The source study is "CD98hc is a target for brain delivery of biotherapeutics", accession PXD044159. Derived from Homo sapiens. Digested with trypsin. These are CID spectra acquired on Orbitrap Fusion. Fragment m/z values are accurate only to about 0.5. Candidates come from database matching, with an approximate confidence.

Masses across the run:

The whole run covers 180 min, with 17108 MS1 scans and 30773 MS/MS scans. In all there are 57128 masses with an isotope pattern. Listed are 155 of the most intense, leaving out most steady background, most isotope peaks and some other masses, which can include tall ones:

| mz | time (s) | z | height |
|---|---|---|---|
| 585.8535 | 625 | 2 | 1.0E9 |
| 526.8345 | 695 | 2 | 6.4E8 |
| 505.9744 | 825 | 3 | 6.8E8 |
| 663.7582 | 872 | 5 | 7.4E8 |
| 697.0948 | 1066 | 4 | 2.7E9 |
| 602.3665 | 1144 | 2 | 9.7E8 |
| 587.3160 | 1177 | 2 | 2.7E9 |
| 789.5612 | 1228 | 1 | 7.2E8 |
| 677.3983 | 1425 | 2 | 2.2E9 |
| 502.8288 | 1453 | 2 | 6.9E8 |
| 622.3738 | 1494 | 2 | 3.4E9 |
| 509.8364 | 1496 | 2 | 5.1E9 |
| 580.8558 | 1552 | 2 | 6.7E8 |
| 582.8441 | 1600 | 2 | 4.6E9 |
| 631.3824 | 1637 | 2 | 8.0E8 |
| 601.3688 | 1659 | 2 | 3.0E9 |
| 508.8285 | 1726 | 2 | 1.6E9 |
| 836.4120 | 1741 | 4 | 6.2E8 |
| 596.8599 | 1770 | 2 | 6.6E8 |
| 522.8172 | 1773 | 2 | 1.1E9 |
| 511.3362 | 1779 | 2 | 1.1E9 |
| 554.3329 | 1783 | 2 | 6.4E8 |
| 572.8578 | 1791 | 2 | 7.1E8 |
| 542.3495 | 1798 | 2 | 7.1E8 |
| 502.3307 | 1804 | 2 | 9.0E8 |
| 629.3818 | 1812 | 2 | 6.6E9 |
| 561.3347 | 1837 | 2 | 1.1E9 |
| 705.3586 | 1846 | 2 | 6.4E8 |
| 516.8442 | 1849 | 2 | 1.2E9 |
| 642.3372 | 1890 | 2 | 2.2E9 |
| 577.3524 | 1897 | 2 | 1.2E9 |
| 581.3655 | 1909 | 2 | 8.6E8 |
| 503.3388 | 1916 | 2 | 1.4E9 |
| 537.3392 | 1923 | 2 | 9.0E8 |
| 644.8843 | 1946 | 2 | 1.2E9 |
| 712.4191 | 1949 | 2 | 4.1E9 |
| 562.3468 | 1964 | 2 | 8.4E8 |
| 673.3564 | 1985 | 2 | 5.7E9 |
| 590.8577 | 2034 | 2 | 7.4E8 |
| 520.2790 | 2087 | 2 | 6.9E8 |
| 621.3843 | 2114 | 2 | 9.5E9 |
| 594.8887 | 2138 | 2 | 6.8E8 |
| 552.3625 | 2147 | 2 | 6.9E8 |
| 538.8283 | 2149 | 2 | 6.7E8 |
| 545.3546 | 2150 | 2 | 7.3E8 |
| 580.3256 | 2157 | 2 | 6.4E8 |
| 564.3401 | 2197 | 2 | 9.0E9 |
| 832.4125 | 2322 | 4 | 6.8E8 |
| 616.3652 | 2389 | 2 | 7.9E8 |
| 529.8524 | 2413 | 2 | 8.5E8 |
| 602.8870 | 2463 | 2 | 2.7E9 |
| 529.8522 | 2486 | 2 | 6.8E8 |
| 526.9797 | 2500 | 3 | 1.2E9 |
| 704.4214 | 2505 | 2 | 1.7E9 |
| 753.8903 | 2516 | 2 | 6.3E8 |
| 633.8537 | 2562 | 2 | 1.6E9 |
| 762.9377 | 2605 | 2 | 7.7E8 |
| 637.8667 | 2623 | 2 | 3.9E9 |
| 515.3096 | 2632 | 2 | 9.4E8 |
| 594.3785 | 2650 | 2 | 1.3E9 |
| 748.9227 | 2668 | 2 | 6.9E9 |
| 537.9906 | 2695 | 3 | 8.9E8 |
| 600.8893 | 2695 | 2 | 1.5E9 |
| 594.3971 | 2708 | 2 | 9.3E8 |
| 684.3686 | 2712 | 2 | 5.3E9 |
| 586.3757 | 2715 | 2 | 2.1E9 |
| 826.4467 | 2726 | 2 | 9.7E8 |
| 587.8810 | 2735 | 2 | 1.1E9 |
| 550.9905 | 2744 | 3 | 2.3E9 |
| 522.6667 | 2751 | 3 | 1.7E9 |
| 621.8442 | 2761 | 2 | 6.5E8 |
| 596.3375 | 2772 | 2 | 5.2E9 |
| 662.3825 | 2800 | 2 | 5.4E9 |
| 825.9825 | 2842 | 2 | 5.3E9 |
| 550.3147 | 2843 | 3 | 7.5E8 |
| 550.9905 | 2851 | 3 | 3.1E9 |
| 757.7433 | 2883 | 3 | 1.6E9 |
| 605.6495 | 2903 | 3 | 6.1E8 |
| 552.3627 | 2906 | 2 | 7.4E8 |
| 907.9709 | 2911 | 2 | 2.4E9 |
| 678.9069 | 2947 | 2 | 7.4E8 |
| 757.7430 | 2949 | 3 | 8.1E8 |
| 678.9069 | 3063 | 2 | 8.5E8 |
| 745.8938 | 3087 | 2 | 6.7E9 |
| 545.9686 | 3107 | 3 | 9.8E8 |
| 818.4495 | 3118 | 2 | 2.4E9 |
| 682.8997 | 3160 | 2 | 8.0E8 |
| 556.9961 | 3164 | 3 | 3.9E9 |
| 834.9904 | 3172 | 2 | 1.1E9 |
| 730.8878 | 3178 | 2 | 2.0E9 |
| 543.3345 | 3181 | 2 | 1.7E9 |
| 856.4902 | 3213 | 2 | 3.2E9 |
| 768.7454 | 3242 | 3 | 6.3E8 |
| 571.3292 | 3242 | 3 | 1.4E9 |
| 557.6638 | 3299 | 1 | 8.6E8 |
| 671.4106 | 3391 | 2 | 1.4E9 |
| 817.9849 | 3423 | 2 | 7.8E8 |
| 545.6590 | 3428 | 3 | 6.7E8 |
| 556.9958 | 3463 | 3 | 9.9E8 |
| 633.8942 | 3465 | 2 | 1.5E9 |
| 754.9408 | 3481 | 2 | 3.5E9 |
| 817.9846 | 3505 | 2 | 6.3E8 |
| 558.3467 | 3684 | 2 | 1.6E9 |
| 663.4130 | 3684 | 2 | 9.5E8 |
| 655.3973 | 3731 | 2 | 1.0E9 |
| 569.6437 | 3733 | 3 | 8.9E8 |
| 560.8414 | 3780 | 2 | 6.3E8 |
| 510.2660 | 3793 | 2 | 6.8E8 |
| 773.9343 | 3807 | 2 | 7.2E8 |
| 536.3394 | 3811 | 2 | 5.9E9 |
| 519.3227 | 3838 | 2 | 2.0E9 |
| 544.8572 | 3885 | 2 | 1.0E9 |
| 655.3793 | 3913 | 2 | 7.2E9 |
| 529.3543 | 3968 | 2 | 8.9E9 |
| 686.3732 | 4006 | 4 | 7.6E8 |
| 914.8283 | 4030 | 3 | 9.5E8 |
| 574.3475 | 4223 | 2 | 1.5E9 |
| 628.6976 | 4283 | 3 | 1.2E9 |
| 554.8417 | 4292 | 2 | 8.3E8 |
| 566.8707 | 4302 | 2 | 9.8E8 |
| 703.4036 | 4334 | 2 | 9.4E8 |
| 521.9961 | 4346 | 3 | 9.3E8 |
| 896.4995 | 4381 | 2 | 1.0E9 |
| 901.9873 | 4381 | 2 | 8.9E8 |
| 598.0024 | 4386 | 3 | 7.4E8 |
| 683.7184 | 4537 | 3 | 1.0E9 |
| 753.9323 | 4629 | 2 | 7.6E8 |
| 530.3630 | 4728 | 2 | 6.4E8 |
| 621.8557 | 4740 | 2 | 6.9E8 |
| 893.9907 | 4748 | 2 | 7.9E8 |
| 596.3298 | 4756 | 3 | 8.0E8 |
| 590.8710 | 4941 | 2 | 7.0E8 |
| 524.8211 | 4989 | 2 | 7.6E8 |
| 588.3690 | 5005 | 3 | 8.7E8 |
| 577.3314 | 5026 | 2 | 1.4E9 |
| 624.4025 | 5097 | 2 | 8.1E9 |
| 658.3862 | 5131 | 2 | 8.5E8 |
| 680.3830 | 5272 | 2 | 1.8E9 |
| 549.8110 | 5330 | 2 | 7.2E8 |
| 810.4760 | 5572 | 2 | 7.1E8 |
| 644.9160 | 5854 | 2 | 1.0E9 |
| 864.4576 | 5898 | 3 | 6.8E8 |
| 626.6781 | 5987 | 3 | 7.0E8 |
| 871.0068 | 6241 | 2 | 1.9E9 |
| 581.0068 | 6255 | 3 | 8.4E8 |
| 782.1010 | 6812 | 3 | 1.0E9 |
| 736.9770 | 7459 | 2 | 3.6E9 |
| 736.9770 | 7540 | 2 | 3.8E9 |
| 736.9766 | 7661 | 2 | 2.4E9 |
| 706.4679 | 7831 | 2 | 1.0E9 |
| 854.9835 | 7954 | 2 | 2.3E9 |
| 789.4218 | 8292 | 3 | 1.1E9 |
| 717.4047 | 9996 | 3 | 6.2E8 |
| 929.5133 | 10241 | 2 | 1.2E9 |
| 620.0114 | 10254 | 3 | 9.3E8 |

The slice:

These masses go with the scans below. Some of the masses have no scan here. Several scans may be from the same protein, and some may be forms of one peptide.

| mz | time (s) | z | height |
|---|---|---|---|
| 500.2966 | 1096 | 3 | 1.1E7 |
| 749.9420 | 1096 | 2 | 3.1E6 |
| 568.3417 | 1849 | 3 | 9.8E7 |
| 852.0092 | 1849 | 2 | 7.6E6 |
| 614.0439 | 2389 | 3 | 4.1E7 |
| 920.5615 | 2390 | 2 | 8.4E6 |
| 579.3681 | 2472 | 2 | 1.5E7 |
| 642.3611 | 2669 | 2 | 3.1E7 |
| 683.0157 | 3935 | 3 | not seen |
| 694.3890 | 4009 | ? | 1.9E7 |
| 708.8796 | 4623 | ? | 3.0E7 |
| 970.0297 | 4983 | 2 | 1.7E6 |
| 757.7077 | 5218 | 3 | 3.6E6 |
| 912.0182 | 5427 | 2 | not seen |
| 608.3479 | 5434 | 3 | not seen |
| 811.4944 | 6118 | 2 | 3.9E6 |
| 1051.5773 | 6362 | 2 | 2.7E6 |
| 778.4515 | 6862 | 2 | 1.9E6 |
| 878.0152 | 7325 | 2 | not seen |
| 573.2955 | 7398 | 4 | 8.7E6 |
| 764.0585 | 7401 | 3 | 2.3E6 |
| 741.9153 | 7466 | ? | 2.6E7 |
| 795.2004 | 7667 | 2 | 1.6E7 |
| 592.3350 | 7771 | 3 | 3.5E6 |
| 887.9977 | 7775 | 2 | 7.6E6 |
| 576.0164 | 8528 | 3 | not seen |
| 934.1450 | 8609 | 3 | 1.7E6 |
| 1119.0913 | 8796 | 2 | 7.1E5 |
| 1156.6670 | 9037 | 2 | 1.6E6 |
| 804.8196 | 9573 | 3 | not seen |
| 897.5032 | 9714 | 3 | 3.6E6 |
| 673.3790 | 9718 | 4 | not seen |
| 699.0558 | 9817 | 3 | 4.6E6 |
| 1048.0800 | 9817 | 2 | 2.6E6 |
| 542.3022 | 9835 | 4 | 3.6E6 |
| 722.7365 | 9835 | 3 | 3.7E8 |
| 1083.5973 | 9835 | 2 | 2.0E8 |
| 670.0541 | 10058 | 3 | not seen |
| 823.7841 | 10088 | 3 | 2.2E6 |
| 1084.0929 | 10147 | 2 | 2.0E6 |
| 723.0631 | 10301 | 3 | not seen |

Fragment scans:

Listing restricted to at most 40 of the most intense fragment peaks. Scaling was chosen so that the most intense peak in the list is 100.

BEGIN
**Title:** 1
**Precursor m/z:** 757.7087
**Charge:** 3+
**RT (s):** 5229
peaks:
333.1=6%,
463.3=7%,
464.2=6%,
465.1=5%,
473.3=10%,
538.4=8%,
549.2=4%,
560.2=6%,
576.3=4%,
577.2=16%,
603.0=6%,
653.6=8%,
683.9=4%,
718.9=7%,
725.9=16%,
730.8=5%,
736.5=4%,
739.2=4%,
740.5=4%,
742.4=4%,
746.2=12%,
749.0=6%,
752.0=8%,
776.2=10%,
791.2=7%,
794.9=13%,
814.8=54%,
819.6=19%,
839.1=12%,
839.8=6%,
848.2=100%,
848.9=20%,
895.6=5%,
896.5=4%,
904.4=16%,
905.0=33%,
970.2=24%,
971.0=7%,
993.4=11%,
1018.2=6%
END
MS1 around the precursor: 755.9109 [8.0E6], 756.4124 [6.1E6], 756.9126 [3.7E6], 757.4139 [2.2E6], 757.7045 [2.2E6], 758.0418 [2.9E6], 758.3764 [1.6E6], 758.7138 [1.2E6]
Call: FGQMLGSNMTEFHSQISK[TMT6plex]
Estimated probability: 0.99
Alternatives: -
Ion assignments: 463.3 y2, 576.3 y3, 538.4 y7 2+, 603.0 y8 2+, 653.6 y9 2+, 718.9 y10 2+, 776.2 y11 2+, 819.6 y12 2+, 848.2 y13 2+, 904.4 y14 2+, 970.2 y15 2+, 333.1 b3, 577.2 b5, 905.0 b16 2+, 752.0 prec-H2O 3+

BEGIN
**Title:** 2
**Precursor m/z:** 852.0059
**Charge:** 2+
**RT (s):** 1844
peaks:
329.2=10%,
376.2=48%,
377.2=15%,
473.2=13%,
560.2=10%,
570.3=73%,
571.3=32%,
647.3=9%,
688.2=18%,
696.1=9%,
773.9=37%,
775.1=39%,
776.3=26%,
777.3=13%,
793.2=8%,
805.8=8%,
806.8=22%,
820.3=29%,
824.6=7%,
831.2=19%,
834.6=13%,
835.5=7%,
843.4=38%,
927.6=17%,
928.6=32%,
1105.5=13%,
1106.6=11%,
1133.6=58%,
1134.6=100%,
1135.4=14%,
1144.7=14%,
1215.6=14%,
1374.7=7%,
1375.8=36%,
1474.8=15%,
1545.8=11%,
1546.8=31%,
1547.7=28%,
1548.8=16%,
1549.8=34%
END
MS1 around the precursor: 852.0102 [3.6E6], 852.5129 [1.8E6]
Call: [TMT6plex]-VC[Carbamidomethyl]ASEK[TMT6plex]PPK[TMT6plex]
Estimated probability: 0.99
Alternatives: -
Ion assignments: 376.2 y1, 473.2 y2, 570.3 y3, 927.6 y4, 1374.7 y8, 688.2 y8 2+, 329.2 b1, 560.2 b3, 647.3 b4, 1133.6 b6, 843.4 prec-H2O 2+, 377.2 y1 isotope, 571.3 y3 isotope

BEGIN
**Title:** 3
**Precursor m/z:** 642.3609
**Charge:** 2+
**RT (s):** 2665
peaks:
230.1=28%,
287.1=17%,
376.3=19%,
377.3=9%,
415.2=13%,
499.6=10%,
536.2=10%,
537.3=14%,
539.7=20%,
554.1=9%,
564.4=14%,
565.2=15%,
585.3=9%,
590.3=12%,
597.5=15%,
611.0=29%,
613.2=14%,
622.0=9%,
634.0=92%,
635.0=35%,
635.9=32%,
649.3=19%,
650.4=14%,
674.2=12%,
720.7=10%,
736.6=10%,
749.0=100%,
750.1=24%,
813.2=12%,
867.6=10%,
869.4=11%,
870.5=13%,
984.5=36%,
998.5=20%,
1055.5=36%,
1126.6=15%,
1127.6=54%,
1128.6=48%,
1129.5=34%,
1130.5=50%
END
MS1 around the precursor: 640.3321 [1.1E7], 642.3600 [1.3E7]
Call: [TMT6plex]-ANGYLC[Carbamidomethyl]K[TMT6plex]
Estimated probability: 0.95
Alternatives: -
Ion assignments: 376.3 y1, 536.2 y2, 649.3 y3, 869.4 y5, 415.2 b2

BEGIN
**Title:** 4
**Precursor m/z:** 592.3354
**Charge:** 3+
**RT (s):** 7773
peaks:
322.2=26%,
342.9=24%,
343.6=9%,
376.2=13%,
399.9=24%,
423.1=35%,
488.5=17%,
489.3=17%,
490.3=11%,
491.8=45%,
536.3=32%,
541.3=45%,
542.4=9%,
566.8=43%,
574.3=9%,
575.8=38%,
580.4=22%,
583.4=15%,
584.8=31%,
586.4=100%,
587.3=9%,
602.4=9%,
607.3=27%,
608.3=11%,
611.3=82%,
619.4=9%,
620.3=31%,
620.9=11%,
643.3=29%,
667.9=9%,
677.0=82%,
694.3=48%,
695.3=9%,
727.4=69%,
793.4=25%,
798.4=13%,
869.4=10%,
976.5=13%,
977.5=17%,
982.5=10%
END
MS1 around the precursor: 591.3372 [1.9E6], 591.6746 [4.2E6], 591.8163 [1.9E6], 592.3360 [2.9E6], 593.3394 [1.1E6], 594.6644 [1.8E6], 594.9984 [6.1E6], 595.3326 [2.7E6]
Call: [TMT6plex]-SPQTPELVSALTFR
Estimated probability: 0.99
Alternatives: -
Ion assignments: 322.2 y2, 423.1 y3, 536.3 y4, 607.3 y5, 694.3 y6, 793.4 y7, 566.8 y10 2+, 643.3 b4, 869.4 b6, 982.5 b7, 491.8 b7 2+, 541.3 b8 2+, 584.8 b9 2+, 620.3 b10 2+, 677.0 b11 2+, 727.4 b12 2+, 575.8 b9-H2O 2+, 611.3 b10-H2O 2+, 667.9 b11-H2O 2+, 586.4 prec-H2O 3+, 608.3 y5 isotope, 695.3 y6 isotope

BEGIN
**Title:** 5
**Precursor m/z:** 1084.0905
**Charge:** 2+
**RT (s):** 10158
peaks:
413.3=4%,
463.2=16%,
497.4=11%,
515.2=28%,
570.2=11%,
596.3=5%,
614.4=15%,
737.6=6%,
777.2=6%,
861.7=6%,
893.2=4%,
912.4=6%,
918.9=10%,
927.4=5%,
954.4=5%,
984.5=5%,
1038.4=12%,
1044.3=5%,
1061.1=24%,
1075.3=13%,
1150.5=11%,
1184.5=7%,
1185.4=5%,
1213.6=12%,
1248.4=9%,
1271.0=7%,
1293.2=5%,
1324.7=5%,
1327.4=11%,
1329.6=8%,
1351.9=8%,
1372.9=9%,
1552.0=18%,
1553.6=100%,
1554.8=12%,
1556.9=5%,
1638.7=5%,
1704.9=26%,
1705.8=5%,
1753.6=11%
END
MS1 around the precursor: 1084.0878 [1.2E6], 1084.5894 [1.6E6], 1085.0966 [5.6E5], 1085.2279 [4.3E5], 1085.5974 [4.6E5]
Call: not identified

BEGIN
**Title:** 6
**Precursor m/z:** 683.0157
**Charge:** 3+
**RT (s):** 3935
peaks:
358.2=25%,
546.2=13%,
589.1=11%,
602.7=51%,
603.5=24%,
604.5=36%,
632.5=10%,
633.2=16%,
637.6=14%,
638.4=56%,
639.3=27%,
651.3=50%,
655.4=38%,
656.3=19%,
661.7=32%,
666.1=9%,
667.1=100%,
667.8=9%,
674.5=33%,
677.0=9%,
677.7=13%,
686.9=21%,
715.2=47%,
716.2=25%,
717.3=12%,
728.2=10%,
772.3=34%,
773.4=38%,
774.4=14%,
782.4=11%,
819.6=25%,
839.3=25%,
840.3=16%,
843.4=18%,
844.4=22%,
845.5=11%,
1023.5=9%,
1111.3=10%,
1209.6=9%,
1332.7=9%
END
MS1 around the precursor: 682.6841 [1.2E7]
Call: [TMT6plex]-LFDM[Oxidation]SAFM[Oxidation]AGPGNAK[TMT6plex]
Estimated probability: 0.90
Alternatives: -
Ion assignments: 772.3 y6, 843.4 y7, 604.5 y10 2+, 839.3 b5, 602.7 b8 2+, 638.4 b9 2+, 1332.7 b10, 667.1 b10 2+, 358.2 y5 2+ or y1-H2O, 715.2 y5 or b11 2+, 677.0 prec-H2O 3+, 840.3 b5 isotope

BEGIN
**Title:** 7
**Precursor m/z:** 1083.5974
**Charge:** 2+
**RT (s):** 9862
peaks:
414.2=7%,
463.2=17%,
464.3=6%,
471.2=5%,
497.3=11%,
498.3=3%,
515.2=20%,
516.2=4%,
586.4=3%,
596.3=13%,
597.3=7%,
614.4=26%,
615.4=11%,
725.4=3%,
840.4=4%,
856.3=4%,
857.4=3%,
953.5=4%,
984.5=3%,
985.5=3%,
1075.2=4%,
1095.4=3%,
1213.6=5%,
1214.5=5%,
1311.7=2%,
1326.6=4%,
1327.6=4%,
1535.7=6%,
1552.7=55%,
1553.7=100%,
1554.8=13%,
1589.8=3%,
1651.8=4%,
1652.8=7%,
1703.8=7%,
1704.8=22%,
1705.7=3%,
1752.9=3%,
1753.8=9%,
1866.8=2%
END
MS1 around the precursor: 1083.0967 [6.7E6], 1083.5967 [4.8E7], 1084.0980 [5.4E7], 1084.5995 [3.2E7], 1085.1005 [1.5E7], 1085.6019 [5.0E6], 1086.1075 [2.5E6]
Call: [TMT6plex]-ALTVPELTQQMFDSK[TMT6plex]
Estimated probability: 0.99
Alternatives: -
Ion assignments: 463.2 y2, 725.4 y4, 856.3 y5, 984.5 y6, 1213.6 y8, 1326.6 y9, 1552.7 y11, 1651.8 y12, 1752.9 y13, 414.2 b2, 515.2 b3, 614.4 b4, 840.4 b6, 953.5 b7, 1703.8 b13, 1095.4 y7-NH3, 1535.7 y11-NH3, 497.3 b3-H2O, 596.3 b4-H2O, 586.4 a4, 464.3 y2 isotope, 498.3 b3-H2O isotope, 516.2 b3 isotope, 615.4 b4 isotope, 857.4 y5 isotope

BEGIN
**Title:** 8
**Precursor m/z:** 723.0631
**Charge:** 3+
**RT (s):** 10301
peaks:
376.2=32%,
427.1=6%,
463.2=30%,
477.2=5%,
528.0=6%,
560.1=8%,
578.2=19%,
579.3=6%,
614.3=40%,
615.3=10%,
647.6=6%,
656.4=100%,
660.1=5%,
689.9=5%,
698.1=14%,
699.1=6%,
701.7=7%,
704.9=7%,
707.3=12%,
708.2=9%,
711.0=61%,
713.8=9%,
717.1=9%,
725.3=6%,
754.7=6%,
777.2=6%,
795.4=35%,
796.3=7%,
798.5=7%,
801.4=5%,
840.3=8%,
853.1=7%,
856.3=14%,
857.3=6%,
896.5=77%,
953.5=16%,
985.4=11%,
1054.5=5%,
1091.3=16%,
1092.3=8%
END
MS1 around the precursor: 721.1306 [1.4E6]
Against scan 7, the neutral mass is about 0.99 Da heavier. Recurring here: that scan's b4, b6, b7, y2, y4 and y5.
Call: [TMT6plex]-ALTVPELTQQ[Deamidated]MFDSK[TMT6plex]
Estimated probability: 0.80
Alternatives: [TMT6plex]-ALTVPELTQ[Deamidated]QMFDSK[TMT6plex] (0.15)
Localization is not certain.
Ion assignments (top candidate): 376.2 y1, 463.2 y2, 578.2 y3, 725.3 y4, 856.3 y5, 985.4 y6, 777.2 y11 2+, 614.3 b4, 840.3 b6, 953.5 b7, 477.2 b7 2+, 1054.5 b8, 656.4 b10 2+, 795.4 b12 2+, 853.1 b13 2+, 896.5 b14 2+, 707.3 y4-H2O, 717.1 prec-H2O 3+, 579.3 y3 isotope, 615.3 b4 isotope, 857.3 y5 isotope

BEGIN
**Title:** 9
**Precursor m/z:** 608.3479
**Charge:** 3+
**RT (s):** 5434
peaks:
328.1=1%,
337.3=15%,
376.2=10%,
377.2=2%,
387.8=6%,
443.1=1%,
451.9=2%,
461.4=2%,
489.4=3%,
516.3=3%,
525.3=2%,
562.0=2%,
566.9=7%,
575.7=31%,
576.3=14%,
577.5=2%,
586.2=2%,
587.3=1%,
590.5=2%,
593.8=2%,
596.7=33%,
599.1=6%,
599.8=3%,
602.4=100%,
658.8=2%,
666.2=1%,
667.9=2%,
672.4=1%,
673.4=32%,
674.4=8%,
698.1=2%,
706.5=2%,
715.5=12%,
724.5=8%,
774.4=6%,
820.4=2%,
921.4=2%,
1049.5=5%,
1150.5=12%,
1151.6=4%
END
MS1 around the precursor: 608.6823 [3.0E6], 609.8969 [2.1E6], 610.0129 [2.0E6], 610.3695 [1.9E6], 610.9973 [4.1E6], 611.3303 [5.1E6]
Call: [TMT6plex]-FTVDQTQTPSLK[TMT6plex]
Estimated probability: 0.99
Alternatives: -
Ion assignments: 376.2 y1, 489.4 y2, 576.3 y3, 673.4 y4, 337.3 y4 2+, 774.4 y5, 387.8 y5 2+, 451.9 y6 2+, 820.4 b5, 921.4 b6, 461.4 b6 2+, 1049.5 b7, 525.3 b7 2+, 1150.5 b8, 575.7 b8 2+, 516.3 b7-H2O 2+, 715.5 b11-H2O 2+ or y11-NH3 2+, 602.4 prec-H2O 3+, 577.5 y3 isotope, 1151.6 b8 isotope

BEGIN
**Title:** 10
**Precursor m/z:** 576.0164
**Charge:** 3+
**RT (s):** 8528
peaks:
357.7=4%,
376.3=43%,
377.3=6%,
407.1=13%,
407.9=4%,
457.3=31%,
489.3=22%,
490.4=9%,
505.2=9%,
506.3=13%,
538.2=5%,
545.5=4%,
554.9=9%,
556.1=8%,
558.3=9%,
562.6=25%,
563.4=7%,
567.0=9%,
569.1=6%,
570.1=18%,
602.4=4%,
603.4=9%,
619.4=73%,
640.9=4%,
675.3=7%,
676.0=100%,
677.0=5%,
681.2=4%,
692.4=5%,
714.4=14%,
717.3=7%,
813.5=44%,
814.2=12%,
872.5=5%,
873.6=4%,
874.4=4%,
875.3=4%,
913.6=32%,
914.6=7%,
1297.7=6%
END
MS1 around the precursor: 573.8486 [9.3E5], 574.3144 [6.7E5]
Call: [TMT6plex]-C[Carbamidomethyl]PGAVVPVDLLK[TMT6plex]
Estimated probability: 0.99
Alternatives: -
Ion assignments: 376.3 y1, 489.3 y2, 602.4 y3, 717.3 y4, 913.6 y6, 457.3 y6 2+, 714.4 b5, 357.7 b5 2+, 813.5 b6, 407.1 b6 2+, 505.2 b8 2+, 562.6 b9 2+, 619.4 b10 2+, 676.0 b11 2+, 570.1 prec-H2O 3+, 377.3 y1 isotope, 490.4 y2 isotope, 914.6 y6 isotope

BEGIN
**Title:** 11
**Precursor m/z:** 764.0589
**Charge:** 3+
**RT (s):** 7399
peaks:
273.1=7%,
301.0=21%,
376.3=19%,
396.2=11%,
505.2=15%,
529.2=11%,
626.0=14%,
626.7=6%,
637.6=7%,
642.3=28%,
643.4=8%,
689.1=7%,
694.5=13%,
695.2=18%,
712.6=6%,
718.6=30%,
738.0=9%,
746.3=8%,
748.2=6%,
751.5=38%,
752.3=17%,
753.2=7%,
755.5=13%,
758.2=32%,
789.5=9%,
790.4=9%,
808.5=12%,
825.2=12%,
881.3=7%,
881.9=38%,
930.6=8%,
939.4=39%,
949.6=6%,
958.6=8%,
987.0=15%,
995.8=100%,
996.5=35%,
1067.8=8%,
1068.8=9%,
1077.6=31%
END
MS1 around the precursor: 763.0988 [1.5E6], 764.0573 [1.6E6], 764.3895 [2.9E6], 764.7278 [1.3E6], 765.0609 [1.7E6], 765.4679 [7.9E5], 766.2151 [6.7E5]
Call: HYLDFINHYANLFHEK[TMT6plex]
Estimated probability: 0.99
Alternatives: -
Ion assignments: 376.3 y1, 505.2 y2, 642.3 y3, 789.5 y4, 626.0 y8 2+, 694.5 y9 2+, 881.9 y12 2+, 939.4 y13 2+, 995.8 y14 2+, 718.6 y15 3+, 301.0 b2, 529.2 b4, 637.6 b10 2+, 695.2 b11 2+, 825.2 b13 2+, 273.1 a2, 751.5 y10 2+ or b12 2+, 987.0 y14-NH3 2+ or y14-H2O 2+, 758.2 prec-H2O 3+, 643.4 y3 isotope

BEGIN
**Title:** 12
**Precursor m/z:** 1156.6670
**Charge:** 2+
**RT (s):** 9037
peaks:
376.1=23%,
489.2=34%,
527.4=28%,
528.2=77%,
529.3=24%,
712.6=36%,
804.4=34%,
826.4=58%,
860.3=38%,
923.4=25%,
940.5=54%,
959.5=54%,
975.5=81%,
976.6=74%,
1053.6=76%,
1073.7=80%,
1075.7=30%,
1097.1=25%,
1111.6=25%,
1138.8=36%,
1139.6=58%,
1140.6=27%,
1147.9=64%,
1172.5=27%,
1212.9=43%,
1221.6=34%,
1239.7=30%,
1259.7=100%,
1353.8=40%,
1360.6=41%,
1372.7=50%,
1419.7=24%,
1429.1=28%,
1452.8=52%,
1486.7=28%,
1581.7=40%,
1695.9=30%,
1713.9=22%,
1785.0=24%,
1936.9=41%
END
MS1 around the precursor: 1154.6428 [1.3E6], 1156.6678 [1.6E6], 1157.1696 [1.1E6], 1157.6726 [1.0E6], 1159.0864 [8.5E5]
Call: [TMT6plex]-ALNALNNLSVNVENQIK[TMT6plex]
Estimated probability: 0.99
Alternatives: -
Ion assignments: 376.1 y1, 489.2 y2, 860.3 y5, 959.5 y6, 1073.7 y7, 1172.5 y8, 1259.7 y9, 1372.7 y10, 1486.7 y11, 1713.9 y13, 1785.0 y14, 528.2 b3, 712.6 b5, 826.4 b6, 940.5 b7, 1053.6 b8, 1239.7 b10, 1353.8 b11, 1452.8 b12, 1581.7 b13, 1695.9 b14, 1936.9 b16, 923.4 b7-NH3, 1221.6 b10-H2O, 1147.9 prec-H2O 2+, 529.3 b3 isotope

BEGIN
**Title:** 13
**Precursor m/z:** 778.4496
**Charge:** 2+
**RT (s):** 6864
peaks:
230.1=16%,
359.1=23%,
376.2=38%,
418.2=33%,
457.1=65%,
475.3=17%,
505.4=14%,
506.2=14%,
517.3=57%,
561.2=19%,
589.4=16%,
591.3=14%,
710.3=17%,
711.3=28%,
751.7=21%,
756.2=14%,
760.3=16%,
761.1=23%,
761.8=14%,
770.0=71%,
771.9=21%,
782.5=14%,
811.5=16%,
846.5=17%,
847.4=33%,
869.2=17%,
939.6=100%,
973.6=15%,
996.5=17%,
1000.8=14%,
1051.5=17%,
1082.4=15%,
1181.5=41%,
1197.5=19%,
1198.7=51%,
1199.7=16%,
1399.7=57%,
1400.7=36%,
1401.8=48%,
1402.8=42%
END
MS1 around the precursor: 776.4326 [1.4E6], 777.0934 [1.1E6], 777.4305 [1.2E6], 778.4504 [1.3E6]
Call: [TMT6plex]-EFGFSGLNVK[TMT6plex]
Estimated probability: 0.70
Alternatives: -
Ion assignments: 376.2 y1, 475.3 y2, 589.4 y3, 846.5 y6, 1197.5 y9, 359.1 b1, 506.2 b2, 710.3 b4

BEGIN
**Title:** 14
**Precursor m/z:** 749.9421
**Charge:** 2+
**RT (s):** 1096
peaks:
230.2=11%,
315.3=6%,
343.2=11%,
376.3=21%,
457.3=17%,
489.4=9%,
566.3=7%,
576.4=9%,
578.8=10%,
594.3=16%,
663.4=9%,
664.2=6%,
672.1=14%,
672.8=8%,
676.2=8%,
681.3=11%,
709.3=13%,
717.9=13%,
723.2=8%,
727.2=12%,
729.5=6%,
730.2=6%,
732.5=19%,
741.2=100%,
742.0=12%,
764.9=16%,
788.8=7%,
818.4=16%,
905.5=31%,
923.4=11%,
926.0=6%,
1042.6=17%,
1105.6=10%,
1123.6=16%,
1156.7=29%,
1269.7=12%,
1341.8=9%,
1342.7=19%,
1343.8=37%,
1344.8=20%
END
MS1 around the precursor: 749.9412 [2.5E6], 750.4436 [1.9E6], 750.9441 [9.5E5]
Call: [TMT6plex]-INHSNQSIK[TMT6plex]
Estimated probability: 0.99
Alternatives: -
Ion assignments: 376.3 y1, 489.4 y2, 576.4 y3, 818.4 y5, 905.5 y6, 1042.6 y7, 1156.7 y8, 578.8 y8 2+, 343.2 b1, 457.3 b2, 594.3 b3, 681.3 b4, 923.4 b6, 1123.6 b8, 663.4 b4-H2O, 1105.6 b8-H2O, 315.3 a1, 566.3 a3, 741.2 prec-H2O 2+

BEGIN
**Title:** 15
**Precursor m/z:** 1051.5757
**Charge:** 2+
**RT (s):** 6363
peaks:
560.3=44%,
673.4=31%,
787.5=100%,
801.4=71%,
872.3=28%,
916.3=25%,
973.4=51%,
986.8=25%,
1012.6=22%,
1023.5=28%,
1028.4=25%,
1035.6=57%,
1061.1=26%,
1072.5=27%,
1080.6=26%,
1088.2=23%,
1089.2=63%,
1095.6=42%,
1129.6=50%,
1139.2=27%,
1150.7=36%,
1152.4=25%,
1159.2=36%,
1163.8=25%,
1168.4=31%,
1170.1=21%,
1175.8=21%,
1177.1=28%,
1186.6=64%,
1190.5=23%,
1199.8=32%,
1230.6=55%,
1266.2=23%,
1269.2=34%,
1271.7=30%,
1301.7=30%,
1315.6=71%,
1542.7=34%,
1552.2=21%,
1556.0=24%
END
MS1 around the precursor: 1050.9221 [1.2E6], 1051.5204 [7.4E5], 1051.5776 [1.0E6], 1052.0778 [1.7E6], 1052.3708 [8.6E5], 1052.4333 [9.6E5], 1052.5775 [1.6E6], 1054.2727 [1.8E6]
Call: [TMT6plex]-C[Carbamidomethyl]AVLQATGGVEPAGWK[TMT6plex]
Estimated probability: 0.99
Alternatives: -
Ion assignments: 787.5 y5, 916.3 y6, 1072.5 y8, 1129.6 y9, 1230.6 y10, 1301.7 y11, 1542.7 y13, 560.3 b3, 673.4 b4, 801.4 b5, 872.3 b6, 973.4 b7, 1186.6 b10, 1315.6 b11, 1012.6 b8-H2O

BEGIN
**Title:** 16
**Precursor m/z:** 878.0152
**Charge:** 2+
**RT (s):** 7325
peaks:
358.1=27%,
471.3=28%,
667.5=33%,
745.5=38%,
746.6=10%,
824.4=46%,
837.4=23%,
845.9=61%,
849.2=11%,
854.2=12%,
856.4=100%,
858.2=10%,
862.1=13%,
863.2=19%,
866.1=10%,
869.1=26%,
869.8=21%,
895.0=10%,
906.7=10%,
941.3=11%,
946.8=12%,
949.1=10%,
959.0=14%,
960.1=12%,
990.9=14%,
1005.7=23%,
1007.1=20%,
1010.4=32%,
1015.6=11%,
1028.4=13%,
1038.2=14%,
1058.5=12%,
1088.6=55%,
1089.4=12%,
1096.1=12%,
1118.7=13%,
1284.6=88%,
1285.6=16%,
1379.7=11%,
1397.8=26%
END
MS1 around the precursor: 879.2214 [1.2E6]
Call: [TMT6plex]-QLPVPMDAALNK[TMT6plex]
Estimated probability: 0.70
Alternatives: -
Ion assignments: 745.5 y5, 1088.6 y8, 1284.6 y10, 1397.8 y11, 358.1 b1, 471.3 b2, 667.5 b4, 1010.4 b7, 1379.7 b11, 869.1 prec-H2O 2+, 746.6 y5 isotope, 1089.4 y8 isotope, 1285.6 y10 isotope

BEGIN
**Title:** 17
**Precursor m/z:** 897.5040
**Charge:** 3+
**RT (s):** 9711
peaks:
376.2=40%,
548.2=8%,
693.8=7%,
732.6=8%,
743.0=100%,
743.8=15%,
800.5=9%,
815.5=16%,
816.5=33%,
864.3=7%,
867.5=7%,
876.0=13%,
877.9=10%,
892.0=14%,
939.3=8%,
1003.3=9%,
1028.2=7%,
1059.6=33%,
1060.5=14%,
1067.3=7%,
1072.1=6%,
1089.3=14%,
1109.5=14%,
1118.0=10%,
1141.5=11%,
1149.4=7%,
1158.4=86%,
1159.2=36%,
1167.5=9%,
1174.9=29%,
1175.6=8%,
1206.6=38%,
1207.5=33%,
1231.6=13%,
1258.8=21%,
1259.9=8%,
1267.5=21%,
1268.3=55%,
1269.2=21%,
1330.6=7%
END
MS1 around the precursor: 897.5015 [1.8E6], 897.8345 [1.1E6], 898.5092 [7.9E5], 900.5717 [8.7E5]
Call: [TMT6plex]-INTQEYLDVLGRPMVLAGDK[TMT6plex]
Estimated probability: 0.99
Alternatives: -
Ion assignments: 376.2 y1, 548.2 y3, 732.6 y5, 1059.6 y8, 693.8 y11 2+, 743.0 y12 2+, 800.5 y13 2+, 1003.3 y16 2+, 1067.3 y17 2+, 1118.0 y18 2+, 1174.9 y19 2+, 815.5 b5, 1206.6 b8, 816.5 b12 2+, 1072.1 b17 2+, 1158.4 b19 2+, 1060.5 y8 isotope, 1207.5 b8 isotope

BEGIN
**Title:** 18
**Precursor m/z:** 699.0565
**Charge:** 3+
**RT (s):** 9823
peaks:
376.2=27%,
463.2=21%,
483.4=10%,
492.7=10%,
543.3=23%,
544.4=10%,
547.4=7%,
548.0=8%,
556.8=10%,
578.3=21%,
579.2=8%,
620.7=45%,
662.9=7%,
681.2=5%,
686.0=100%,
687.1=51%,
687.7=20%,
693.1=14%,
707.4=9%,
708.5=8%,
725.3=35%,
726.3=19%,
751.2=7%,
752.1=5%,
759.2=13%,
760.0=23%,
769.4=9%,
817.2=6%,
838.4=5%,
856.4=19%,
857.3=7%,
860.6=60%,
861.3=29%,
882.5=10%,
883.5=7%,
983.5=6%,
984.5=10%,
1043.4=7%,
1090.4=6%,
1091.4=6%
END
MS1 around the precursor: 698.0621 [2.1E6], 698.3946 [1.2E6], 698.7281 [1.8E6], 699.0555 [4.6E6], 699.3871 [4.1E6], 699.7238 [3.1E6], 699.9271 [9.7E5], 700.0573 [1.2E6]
Compared with scan 7, the neutral mass is about 71.03 Da lighter. Shared peaks include scan 7's y2, y4, y5 and y6. Shifted by that mass: scan 7's b4 to 543.3 (b3 here), b6 to 769.4 (b5 here), b7 to 882.5 (b6 here).
Call: [TMT6plex]-LTVPELTQQMFDSK[TMT6plex]
Estimated probability: 0.99
Alternatives: -
Ion assignments: 376.2 y1, 463.2 y2, 578.3 y3, 725.3 y4, 856.4 y5, 984.5 y6, 543.3 b3, 769.4 b5, 882.5 b6, 983.5 b7, 620.7 b9 2+, 686.0 b10 2+, 759.2 b11 2+, 860.6 b13 2+, 707.4 y4-H2O, 838.4 y5-H2O, 483.4 b7-H2O 2+, 547.4 b8-H2O 2+, 492.7 y6 2+ or b7 2+, 556.8 y7 2+ or b8 2+, 693.1 prec-H2O 3+, 544.4 b3 isotope, 579.2 y3 isotope, 726.3 y4 isotope, 857.3 y5 isotope, 883.5 b6 isotope

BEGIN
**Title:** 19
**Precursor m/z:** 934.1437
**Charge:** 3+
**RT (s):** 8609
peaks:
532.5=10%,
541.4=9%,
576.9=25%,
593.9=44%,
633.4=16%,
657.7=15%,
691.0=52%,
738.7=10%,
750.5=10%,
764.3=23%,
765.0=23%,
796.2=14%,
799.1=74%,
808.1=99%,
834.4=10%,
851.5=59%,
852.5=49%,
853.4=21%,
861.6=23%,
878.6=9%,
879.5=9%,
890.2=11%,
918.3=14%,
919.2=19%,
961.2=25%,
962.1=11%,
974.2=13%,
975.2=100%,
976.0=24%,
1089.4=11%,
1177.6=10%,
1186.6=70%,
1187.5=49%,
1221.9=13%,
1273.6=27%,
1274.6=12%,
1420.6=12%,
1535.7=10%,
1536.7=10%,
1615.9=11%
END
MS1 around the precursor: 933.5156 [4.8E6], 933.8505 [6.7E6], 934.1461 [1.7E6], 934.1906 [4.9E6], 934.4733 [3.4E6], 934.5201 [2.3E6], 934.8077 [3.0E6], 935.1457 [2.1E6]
Call: [TMT6plex]-APFQLHSAALDFSPPGTEVSALC[Carbamidomethyl]R
Estimated probability: 0.90
Alternatives: -
Ion assignments: 834.4 y7, 1089.4 y10, 1186.6 y11, 593.9 y11 2+, 1273.6 y12, 1420.6 y13, 1535.7 y14, 541.4 b8 2+, 576.9 b9 2+, 633.4 b10 2+, 691.0 b11 2+, 764.3 b12 2+, 808.1 b13 2+, 851.5 y16-H2O 2+, 799.1 b13-H2O 2+, 975.2 b17-H2O 2+, 1187.5 y11 isotope, 1274.6 y12 isotope, 1536.7 y14 isotope

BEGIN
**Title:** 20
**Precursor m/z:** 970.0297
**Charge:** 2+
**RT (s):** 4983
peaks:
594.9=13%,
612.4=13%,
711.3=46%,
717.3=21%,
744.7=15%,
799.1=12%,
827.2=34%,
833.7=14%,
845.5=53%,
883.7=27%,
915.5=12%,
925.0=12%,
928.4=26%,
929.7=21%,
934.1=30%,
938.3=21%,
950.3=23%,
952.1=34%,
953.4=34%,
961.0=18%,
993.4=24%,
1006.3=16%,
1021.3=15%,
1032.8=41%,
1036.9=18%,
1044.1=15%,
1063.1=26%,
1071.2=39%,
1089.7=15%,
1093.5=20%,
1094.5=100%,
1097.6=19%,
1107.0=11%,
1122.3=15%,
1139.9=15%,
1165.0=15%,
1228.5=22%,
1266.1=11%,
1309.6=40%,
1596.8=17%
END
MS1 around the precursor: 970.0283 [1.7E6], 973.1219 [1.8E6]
Call: [TMT6plex]-ISSISQPGNDFSTK[TMT6plex]
Estimated probability: 0.90
Alternatives: -
Ion assignments: 711.3 y4, 1094.5 y8, 1309.6 y10, 1596.8 y13, 799.1 y13 2+, 717.3 b5, 845.5 b6, 1228.5 b10, 612.4 b4-H2O, 961.0 prec-H2O 2+

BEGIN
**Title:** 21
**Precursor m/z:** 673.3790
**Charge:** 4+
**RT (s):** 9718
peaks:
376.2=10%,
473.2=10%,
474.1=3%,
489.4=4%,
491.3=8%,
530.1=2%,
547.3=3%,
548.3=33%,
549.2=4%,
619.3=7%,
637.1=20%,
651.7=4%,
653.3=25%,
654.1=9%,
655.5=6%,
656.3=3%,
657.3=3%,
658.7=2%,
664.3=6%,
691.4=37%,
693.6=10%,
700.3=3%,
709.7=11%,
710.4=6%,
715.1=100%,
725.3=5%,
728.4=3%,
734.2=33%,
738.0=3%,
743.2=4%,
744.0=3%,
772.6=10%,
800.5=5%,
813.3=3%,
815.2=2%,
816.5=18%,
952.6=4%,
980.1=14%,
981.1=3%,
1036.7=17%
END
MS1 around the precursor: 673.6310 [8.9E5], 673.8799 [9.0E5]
Same neutral mass as scan 17, at another charge and at about the same time. Recurring here: scan 17's b5, b12 2+, y1, y3, y11 2+, y12 2+ and y13 2+.
Call: [TMT6plex]-INTQEYLDVLGRPMVLAGDK[TMT6plex]
Estimated probability: 0.99
Alternatives: -
Ion assignments: 376.2 y1, 491.3 y2, 548.3 y3, 619.3 y4, 637.1 y10 2+, 693.6 y11 2+, 743.2 y12 2+, 800.5 y13 2+, 815.2 b5, 653.3 b9 2+, 709.7 b10 2+, 816.5 b12 2+, 980.1 b15 2+, 1036.7 b16 2+, 473.2 y2-H2O, 474.1 y2-H2O isotope, 549.2 y3 isotope

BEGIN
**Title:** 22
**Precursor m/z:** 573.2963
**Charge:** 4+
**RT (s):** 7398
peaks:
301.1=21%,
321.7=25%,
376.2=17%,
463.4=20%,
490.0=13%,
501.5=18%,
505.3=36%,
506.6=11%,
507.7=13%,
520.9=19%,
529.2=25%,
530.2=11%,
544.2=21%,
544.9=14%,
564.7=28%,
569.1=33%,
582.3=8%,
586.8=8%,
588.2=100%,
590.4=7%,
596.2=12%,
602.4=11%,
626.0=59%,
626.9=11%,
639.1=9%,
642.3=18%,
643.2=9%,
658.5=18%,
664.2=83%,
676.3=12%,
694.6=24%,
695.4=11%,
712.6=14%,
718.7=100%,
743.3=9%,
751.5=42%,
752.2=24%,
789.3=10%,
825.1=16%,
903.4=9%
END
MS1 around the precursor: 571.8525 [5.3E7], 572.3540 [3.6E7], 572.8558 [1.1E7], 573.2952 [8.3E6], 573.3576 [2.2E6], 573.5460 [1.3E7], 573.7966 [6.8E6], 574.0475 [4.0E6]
The same neutral mass as scan 11, at another charge and at about the same time. The peaks in common include that scan's b4, b13 2+, y1, y2, y3, y8 2+, y9 2+ and y15 3+.
Call: HYLDFINHYANLFHEK[TMT6plex]
Estimated probability: 0.99
Alternatives: -
Ion assignments: 376.2 y1, 505.3 y2, 642.3 y3, 321.7 y3 2+, 626.0 y8 2+, 694.6 y9 2+, 588.2 y12 3+, 664.2 y14 3+, 718.7 y15 3+, 301.1 b2, 529.2 b4, 676.3 b5, 903.4 b7, 520.9 b8 2+, 602.4 b9 2+, 825.1 b13 2+, 501.5 y10 3+ or b12 3+, 751.5 y10 2+ or b12 2+, 789.3 b6 or y4, 569.1 prec-H2O 4+, 530.2 b4 isotope, 643.2 y3 isotope

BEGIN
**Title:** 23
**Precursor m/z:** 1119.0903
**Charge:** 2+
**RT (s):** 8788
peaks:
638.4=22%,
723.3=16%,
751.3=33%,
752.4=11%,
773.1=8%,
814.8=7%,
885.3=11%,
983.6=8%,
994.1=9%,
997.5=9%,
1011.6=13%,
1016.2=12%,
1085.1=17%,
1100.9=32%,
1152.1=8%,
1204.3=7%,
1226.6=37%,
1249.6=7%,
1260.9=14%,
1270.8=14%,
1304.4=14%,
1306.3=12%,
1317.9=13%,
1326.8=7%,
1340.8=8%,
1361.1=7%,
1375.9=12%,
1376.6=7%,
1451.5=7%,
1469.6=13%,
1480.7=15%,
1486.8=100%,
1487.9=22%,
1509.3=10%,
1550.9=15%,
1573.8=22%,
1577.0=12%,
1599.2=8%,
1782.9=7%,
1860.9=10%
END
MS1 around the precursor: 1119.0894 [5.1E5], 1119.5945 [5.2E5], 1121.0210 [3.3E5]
Call: [TMT6plex]-FSSSLPYPNNLNSVLAER
Estimated probability: 0.60
Alternatives: -
Ion assignments: 1226.6 y11, 1486.8 y13, 1860.9 y17, 638.4 b4, 751.3 b5, 1011.6 b7, 997.5 y9-H2O, 983.6 a7, 752.4 b5 isotope, 1487.9 y13 isotope

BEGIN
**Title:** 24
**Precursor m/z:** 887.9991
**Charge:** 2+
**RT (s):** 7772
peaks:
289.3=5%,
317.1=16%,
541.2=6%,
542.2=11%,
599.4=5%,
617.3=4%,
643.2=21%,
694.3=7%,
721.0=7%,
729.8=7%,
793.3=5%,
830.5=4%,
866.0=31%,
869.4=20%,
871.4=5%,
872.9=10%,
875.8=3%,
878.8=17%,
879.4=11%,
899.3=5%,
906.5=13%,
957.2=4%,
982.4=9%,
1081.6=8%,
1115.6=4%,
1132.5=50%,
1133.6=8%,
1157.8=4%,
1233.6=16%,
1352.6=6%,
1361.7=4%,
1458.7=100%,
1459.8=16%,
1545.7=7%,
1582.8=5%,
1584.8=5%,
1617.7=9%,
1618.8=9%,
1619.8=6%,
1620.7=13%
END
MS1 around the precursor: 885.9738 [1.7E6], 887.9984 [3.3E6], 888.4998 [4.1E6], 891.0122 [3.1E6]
The same neutral mass as scan 4, at another charge and at about the same time. Shared peaks include that scan's b4, b6, b7, y6 and y7.
Call: [TMT6plex]-SPQTPELVSALTFR
Estimated probability: 0.99
Alternatives: -
Ion assignments: 694.3 y6, 793.3 y7, 906.5 y8, 1132.5 y10, 1233.6 y11, 617.3 y11 2+, 1361.7 y12, 1458.7 y13, 729.8 y13 2+, 317.1 b1, 542.2 b3, 643.2 b4, 869.4 b6, 982.4 b7, 1081.6 b8, 1352.6 b11, 1115.6 y10-NH3, 721.0 y13-H2O 2+, 1582.8 b13-H2O, 289.3 a1, 878.8 prec-H2O 2+, 1133.6 y10 isotope, 1459.8 y13 isotope

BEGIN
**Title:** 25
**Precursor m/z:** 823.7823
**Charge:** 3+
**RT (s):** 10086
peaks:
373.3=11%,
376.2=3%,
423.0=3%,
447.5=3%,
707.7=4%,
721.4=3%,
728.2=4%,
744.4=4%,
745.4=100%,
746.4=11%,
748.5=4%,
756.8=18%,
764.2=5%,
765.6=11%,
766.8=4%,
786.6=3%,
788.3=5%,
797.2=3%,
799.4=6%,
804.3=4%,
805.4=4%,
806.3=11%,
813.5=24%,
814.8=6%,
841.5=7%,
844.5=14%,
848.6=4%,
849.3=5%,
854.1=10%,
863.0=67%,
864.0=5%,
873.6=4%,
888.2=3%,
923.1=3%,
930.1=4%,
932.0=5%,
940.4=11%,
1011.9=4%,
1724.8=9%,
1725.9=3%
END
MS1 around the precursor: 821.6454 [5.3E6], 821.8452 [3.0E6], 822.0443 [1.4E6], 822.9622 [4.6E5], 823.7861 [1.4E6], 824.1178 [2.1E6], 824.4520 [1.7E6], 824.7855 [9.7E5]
Call: FDHGAEAIVPTLFNLVPNSAK[TMT6plex]
Estimated probability: 0.90
Alternatives: -
Ion assignments: 376.2 y1, 745.4 y5, 373.3 y5 2+, 844.5 y6, 765.6 y12 2+, 814.8 y13 2+, 728.2 b7, 841.5 b8, 940.4 b9, 756.8 b14 2+, 813.5 b15 2+, 1724.8 b16, 863.0 b16 2+, 1011.9 b19 2+, 804.3 b15-H2O 2+, 854.1 b16-H2O 2+, 806.3 y13-NH3 2+ or y13-H2O 2+, 746.4 y5 isotope, 1725.9 b16 isotope

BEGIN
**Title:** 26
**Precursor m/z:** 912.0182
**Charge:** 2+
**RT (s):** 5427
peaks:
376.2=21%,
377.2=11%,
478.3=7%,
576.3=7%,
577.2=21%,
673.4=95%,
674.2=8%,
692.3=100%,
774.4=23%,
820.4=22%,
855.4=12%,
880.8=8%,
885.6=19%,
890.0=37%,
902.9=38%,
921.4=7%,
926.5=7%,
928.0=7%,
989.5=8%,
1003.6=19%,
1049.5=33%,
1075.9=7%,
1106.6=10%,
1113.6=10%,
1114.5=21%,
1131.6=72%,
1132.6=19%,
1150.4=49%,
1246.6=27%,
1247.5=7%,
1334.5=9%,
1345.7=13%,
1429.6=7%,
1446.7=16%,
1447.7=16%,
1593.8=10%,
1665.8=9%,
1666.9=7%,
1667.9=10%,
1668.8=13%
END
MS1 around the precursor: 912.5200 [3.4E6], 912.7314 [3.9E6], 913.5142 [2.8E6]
The same neutral mass as scan 9, at another charge and at about the same time. The peaks in common include that scan's b5, b6, b7, b8, y1, y3, y4 and y5.
Call: [TMT6plex]-FTVDQTQTPSLK[TMT6plex]
Estimated probability: 0.99
Alternatives: -
Ion assignments: 376.2 y1, 576.3 y3, 673.4 y4, 774.4 y5, 1003.6 y7, 1131.6 y8, 1246.6 y9, 1345.7 y10, 1446.7 y11, 377.2 b1, 478.3 b2, 577.2 b3, 692.3 b4, 820.4 b5, 921.4 b6, 1049.5 b7, 1150.4 b8, 1334.5 b10, 1447.7 b11, 885.6 y6-NH3, 1113.6 y8-H2O, 1114.5 y8-NH3, 1429.6 b11-H2O, 902.9 prec-H2O 2+

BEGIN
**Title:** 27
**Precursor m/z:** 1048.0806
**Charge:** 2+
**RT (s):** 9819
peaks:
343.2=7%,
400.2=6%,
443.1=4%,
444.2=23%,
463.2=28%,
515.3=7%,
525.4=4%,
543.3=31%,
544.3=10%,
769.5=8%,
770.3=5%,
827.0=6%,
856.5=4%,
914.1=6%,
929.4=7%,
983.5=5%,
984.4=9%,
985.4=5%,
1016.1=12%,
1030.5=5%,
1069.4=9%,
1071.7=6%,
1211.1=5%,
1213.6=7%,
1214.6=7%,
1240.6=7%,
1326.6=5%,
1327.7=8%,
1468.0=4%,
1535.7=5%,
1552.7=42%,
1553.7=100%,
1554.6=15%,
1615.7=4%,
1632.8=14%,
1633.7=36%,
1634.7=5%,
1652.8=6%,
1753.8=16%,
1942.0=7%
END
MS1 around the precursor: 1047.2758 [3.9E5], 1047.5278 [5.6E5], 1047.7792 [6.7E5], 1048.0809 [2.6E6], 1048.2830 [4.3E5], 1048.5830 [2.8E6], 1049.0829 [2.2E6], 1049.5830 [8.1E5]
Same neutral mass as scan 18, at another charge and at about the same time. The peaks in common include scan 18's b3, b5, b7, y2, y5 and y6.
Call: [TMT6plex]-LTVPELTQQMFDSK[TMT6plex]
Estimated probability: 0.99
Alternatives: -
Ion assignments: 463.2 y2, 856.5 y5, 984.4 y6, 1213.6 y8, 1326.6 y9, 1552.7 y11, 343.2 b1, 444.2 b2, 543.3 b3, 769.5 b5, 983.5 b7, 1632.8 b12, 1535.7 y11-NH3, 1633.7 y12-H2O, 525.4 b3-H2O, 1615.7 b12-NH3, 515.3 a3, 544.3 b3 isotope, 770.3 b5 isotope, 985.4 y6 isotope, 1214.6 y8 isotope

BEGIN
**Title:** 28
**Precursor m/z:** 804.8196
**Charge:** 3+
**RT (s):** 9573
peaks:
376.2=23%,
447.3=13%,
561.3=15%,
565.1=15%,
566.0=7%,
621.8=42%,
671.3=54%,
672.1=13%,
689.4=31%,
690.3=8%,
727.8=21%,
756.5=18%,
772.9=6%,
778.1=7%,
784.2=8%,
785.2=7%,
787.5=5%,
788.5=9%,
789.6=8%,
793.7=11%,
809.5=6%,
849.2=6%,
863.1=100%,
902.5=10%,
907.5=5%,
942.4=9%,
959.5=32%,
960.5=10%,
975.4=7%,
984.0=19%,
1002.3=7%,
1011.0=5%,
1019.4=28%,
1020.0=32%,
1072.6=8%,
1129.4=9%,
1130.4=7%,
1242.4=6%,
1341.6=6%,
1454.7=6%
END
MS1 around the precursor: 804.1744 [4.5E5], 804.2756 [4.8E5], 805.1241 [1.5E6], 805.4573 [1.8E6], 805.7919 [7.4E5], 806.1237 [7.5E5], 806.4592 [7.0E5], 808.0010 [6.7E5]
Call: RLQTSSVLVSGLRGLGVEIAK[TMT6plex]
Estimated probability: 0.99
Alternatives: -
Ion assignments: 376.2 y1, 447.3 y2, 689.4 y4, 788.5 y5, 1341.6 y11, 671.3 y11 2+, 1072.6 y19 2+, 565.1 b11 2+, 621.8 b12 2+, 1454.7 b14, 727.8 b14 2+, 784.2 b15 2+, 984.0 b19 2+, 1019.4 b20 2+, 690.3 y4 isotope

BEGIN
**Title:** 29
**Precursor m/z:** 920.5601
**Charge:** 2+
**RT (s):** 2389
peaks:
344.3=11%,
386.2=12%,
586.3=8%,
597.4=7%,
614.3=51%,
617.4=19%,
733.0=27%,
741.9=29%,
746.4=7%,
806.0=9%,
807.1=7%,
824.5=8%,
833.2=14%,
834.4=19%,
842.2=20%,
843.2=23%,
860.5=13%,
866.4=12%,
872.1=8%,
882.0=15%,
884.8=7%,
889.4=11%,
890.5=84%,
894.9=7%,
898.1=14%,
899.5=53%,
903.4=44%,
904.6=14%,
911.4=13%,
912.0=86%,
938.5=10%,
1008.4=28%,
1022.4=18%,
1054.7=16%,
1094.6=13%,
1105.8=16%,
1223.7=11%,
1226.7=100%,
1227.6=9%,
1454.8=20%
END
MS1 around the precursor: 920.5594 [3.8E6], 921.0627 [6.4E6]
Call: [TMT6plex]-RVEPLRNELQK[TMT6plex]
Estimated probability: 0.99
Alternatives: -
Ion assignments: 617.4 y3, 746.4 y4, 860.5 y5, 1226.7 y8, 1454.8 y10, 386.2 b1, 614.3 b3, 824.5 b5, 1094.6 b7, 1223.7 b8, 733.0 b10 2+, 597.4 b3-NH3, 586.3 a3, 912.0 prec-H2O 2+, 1227.6 y8 isotope

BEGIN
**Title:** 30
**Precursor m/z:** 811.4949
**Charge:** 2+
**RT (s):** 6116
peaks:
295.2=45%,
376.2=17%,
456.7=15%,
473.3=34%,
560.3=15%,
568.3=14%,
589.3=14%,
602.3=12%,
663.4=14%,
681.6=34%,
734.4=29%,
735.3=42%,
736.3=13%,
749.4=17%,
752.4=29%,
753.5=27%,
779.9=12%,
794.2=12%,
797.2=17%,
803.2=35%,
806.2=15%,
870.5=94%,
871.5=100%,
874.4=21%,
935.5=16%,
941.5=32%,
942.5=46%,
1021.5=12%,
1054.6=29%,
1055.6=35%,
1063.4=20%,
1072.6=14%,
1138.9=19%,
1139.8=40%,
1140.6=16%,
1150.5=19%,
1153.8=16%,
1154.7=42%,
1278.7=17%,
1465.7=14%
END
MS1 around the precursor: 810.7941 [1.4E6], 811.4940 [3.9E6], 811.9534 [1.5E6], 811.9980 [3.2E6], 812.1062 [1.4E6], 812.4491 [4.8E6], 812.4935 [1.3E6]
Call: TPNGVVLAPVQLGK[TMT6plex]
Estimated probability: 0.85
Alternatives: -
Ion assignments: 376.2 y1, 870.5 y6, 941.5 y7, 1054.6 y8, 1153.8 y9, 568.3 b6, 752.4 b8, 295.2 b3-H2O, 663.4 b7-H2O, 734.4 b8-H2O

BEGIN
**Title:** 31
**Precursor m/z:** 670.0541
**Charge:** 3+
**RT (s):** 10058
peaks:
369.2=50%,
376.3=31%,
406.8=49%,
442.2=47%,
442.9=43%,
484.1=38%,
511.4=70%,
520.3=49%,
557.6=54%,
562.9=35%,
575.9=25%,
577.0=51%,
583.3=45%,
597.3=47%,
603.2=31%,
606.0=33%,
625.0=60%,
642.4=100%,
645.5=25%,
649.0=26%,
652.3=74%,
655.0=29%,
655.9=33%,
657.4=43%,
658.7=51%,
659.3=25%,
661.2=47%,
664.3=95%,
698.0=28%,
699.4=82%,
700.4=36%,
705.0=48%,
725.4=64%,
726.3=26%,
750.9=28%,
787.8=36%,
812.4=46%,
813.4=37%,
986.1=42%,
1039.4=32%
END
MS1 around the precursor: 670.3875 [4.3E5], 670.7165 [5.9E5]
Call: [TMT6plex]-VEQLLASSLLQLDHGR
Estimated probability: 0.99
Alternatives: -
Ion assignments: 369.2 y3, 484.1 y4, 597.3 y5, 725.4 y6, 655.9 y12 2+, 699.4 b4, 812.4 b5, 642.4 b10 2+, 520.3 y9 2+ or b8-H2O 2+, 664.3 prec-H2O 3+, 700.4 b4 isotope, 726.3 y6 isotope

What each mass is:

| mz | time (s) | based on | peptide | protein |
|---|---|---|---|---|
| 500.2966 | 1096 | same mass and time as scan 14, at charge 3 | [TMT6plex]-INHSNQSIK[TMT6plex] | ARMC10 |
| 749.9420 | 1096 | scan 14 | [TMT6plex]-INHSNQSIK[TMT6plex] | ARMC10 |
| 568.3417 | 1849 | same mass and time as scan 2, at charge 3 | [TMT6plex]-VC[Carbamidomethyl]ASEK[TMT6plex]PPK[TMT6plex] | USP5 |
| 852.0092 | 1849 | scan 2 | [TMT6plex]-VC[Carbamidomethyl]ASEK[TMT6plex]PPK[TMT6plex] | USP5 |
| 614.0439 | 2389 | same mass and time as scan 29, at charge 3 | [TMT6plex]-RVEPLRNELQK[TMT6plex] | DYNC1H1 |
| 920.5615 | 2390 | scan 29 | [TMT6plex]-RVEPLRNELQK[TMT6plex] | DYNC1H1 |
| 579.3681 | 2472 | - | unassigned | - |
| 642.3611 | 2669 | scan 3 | [TMT6plex]-ANGYLC[Carbamidomethyl]K[TMT6plex] | CLEC14A |
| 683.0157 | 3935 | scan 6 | [TMT6plex]-LFDM[Oxidation]SAFM[Oxidation]AGPGNAK[TMT6plex] | DAG1 |
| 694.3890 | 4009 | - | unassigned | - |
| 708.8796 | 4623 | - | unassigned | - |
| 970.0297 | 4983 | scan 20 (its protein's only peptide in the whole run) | [TMT6plex]-ISSISQPGNDFSTK[TMT6plex] | ANGPT2 (rests on one peptide) |
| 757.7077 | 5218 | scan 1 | FGQMLGSNMTEFHSQISK[TMT6plex] | DYNC1H1 |
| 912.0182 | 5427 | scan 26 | [TMT6plex]-FTVDQTQTPSLK[TMT6plex] | CLASP2 |
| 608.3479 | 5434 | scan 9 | [TMT6plex]-FTVDQTQTPSLK[TMT6plex] | CLASP2 |
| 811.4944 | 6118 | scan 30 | TPNGVVLAPVQLGK[TMT6plex] | DYNC1H1 |
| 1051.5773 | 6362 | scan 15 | [TMT6plex]-C[Carbamidomethyl]AVLQATGGVEPAGWK[TMT6plex] | CLEC14A |
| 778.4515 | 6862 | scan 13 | [TMT6plex]-EFGFSGLNVK[TMT6plex] (uncertain) | CKAP5, if the peptide is right |
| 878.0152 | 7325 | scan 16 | [TMT6plex]-QLPVPMDAALNK[TMT6plex] (uncertain) | USP5, if the peptide is right |
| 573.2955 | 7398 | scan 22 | HYLDFINHYANLFHEK[TMT6plex] | DYNC1H1 |
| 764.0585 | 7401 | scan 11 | HYLDFINHYANLFHEK[TMT6plex] | DYNC1H1 |
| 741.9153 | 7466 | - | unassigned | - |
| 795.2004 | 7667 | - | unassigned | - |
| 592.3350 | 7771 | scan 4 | [TMT6plex]-SPQTPELVSALTFR | FAM120C |
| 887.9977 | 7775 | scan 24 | [TMT6plex]-SPQTPELVSALTFR | FAM120C |
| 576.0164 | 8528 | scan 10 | [TMT6plex]-C[Carbamidomethyl]PGAVVPVDLLK[TMT6plex] | FAM120C |
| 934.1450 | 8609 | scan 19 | [TMT6plex]-APFQLHSAALDFSPPGTEVSALC[Carbamidomethyl]R | CLEC14A |
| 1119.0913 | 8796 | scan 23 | [TMT6plex]-FSSSLPYPNNLNSVLAER (uncertain) | IKBKB, if the peptide is right |
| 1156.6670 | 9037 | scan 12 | [TMT6plex]-ALNALNNLSVNVENQIK[TMT6plex] | ARMC10 |
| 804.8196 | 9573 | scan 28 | RLQTSSVLVSGLRGLGVEIAK[TMT6plex] | UBA1 |
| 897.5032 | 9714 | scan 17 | [TMT6plex]-INTQEYLDVLGRPMVLAGDK[TMT6plex] | CACNA2D1 |
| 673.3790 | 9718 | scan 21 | [TMT6plex]-INTQEYLDVLGRPMVLAGDK[TMT6plex] | CACNA2D1 |
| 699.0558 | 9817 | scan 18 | [TMT6plex]-LTVPELTQQMFDSK[TMT6plex] | TUBB2A (or a close relative) |
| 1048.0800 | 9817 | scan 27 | [TMT6plex]-LTVPELTQQMFDSK[TMT6plex] | TUBB2A (or a close relative) |
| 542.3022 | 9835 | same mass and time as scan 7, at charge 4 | [TMT6plex]-ALTVPELTQQMFDSK[TMT6plex] | TUBB2A (or a close relative) |
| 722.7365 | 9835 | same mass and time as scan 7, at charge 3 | [TMT6plex]-ALTVPELTQQMFDSK[TMT6plex] | TUBB2A (or a close relative) |
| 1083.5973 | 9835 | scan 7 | [TMT6plex]-ALTVPELTQQMFDSK[TMT6plex] | TUBB2A (or a close relative) |
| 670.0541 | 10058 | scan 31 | [TMT6plex]-VEQLLASSLLQLDHGR | ARHGAP5 |
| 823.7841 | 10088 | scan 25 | FDHGAEAIVPTLFNLVPNSAK[TMT6plex] | CLASP2 |
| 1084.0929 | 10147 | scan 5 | unassigned | - |
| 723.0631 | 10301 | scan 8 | [TMT6plex]-ALTVPELTQQ[Deamidated]MFDSK[TMT6plex] (site uncertain) | TUBB2A (or a close relative) |

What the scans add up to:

- Scans 1, 11, 22, 29 and 30: 4 peptides of Cytoplasmic dynein 1 heavy chain 1 (DYNC1H1, Q14204). These scans cover residues 1131-1148, 2644-2657, 3175-3190 and 3408-3418 of its 4646 residues.
- Scans 3, 15 and 19: 3 peptides of C-type lectin domain family 14 member A (CLEC14A, Q86T13). These scans cover residues 143-158, 166-172 and 194-217 of its 490 residues.
- Scans 4, 10 and 24: 2 peptides of Constitutive coactivator of PPAR-gamma-like protein 2 (FAM120C, Q9NX05). These scans cover residues 14-25 and 703-716 of its 1096 residues.
- Scans 7, 8, 18 and 27: 2 peptides of Tubulin beta-2A chain (TUBB2A, Q13885). These scans cover residues 283-297 of its 445 residues. Each could also come from a close relative.
- Scans 9, 25 and 26: 2 peptides of CLIP-associating protein 2 (CLASP2, O75122). These scans cover residues 171-191 and 780-791 of its 1294 residues.
- Scans 12 and 14: 2 peptides of Armadillo repeat-containing protein 10 (ARMC10, Q8N2F6). These scans cover residues 147-155 and 158-174 of its 343 residues.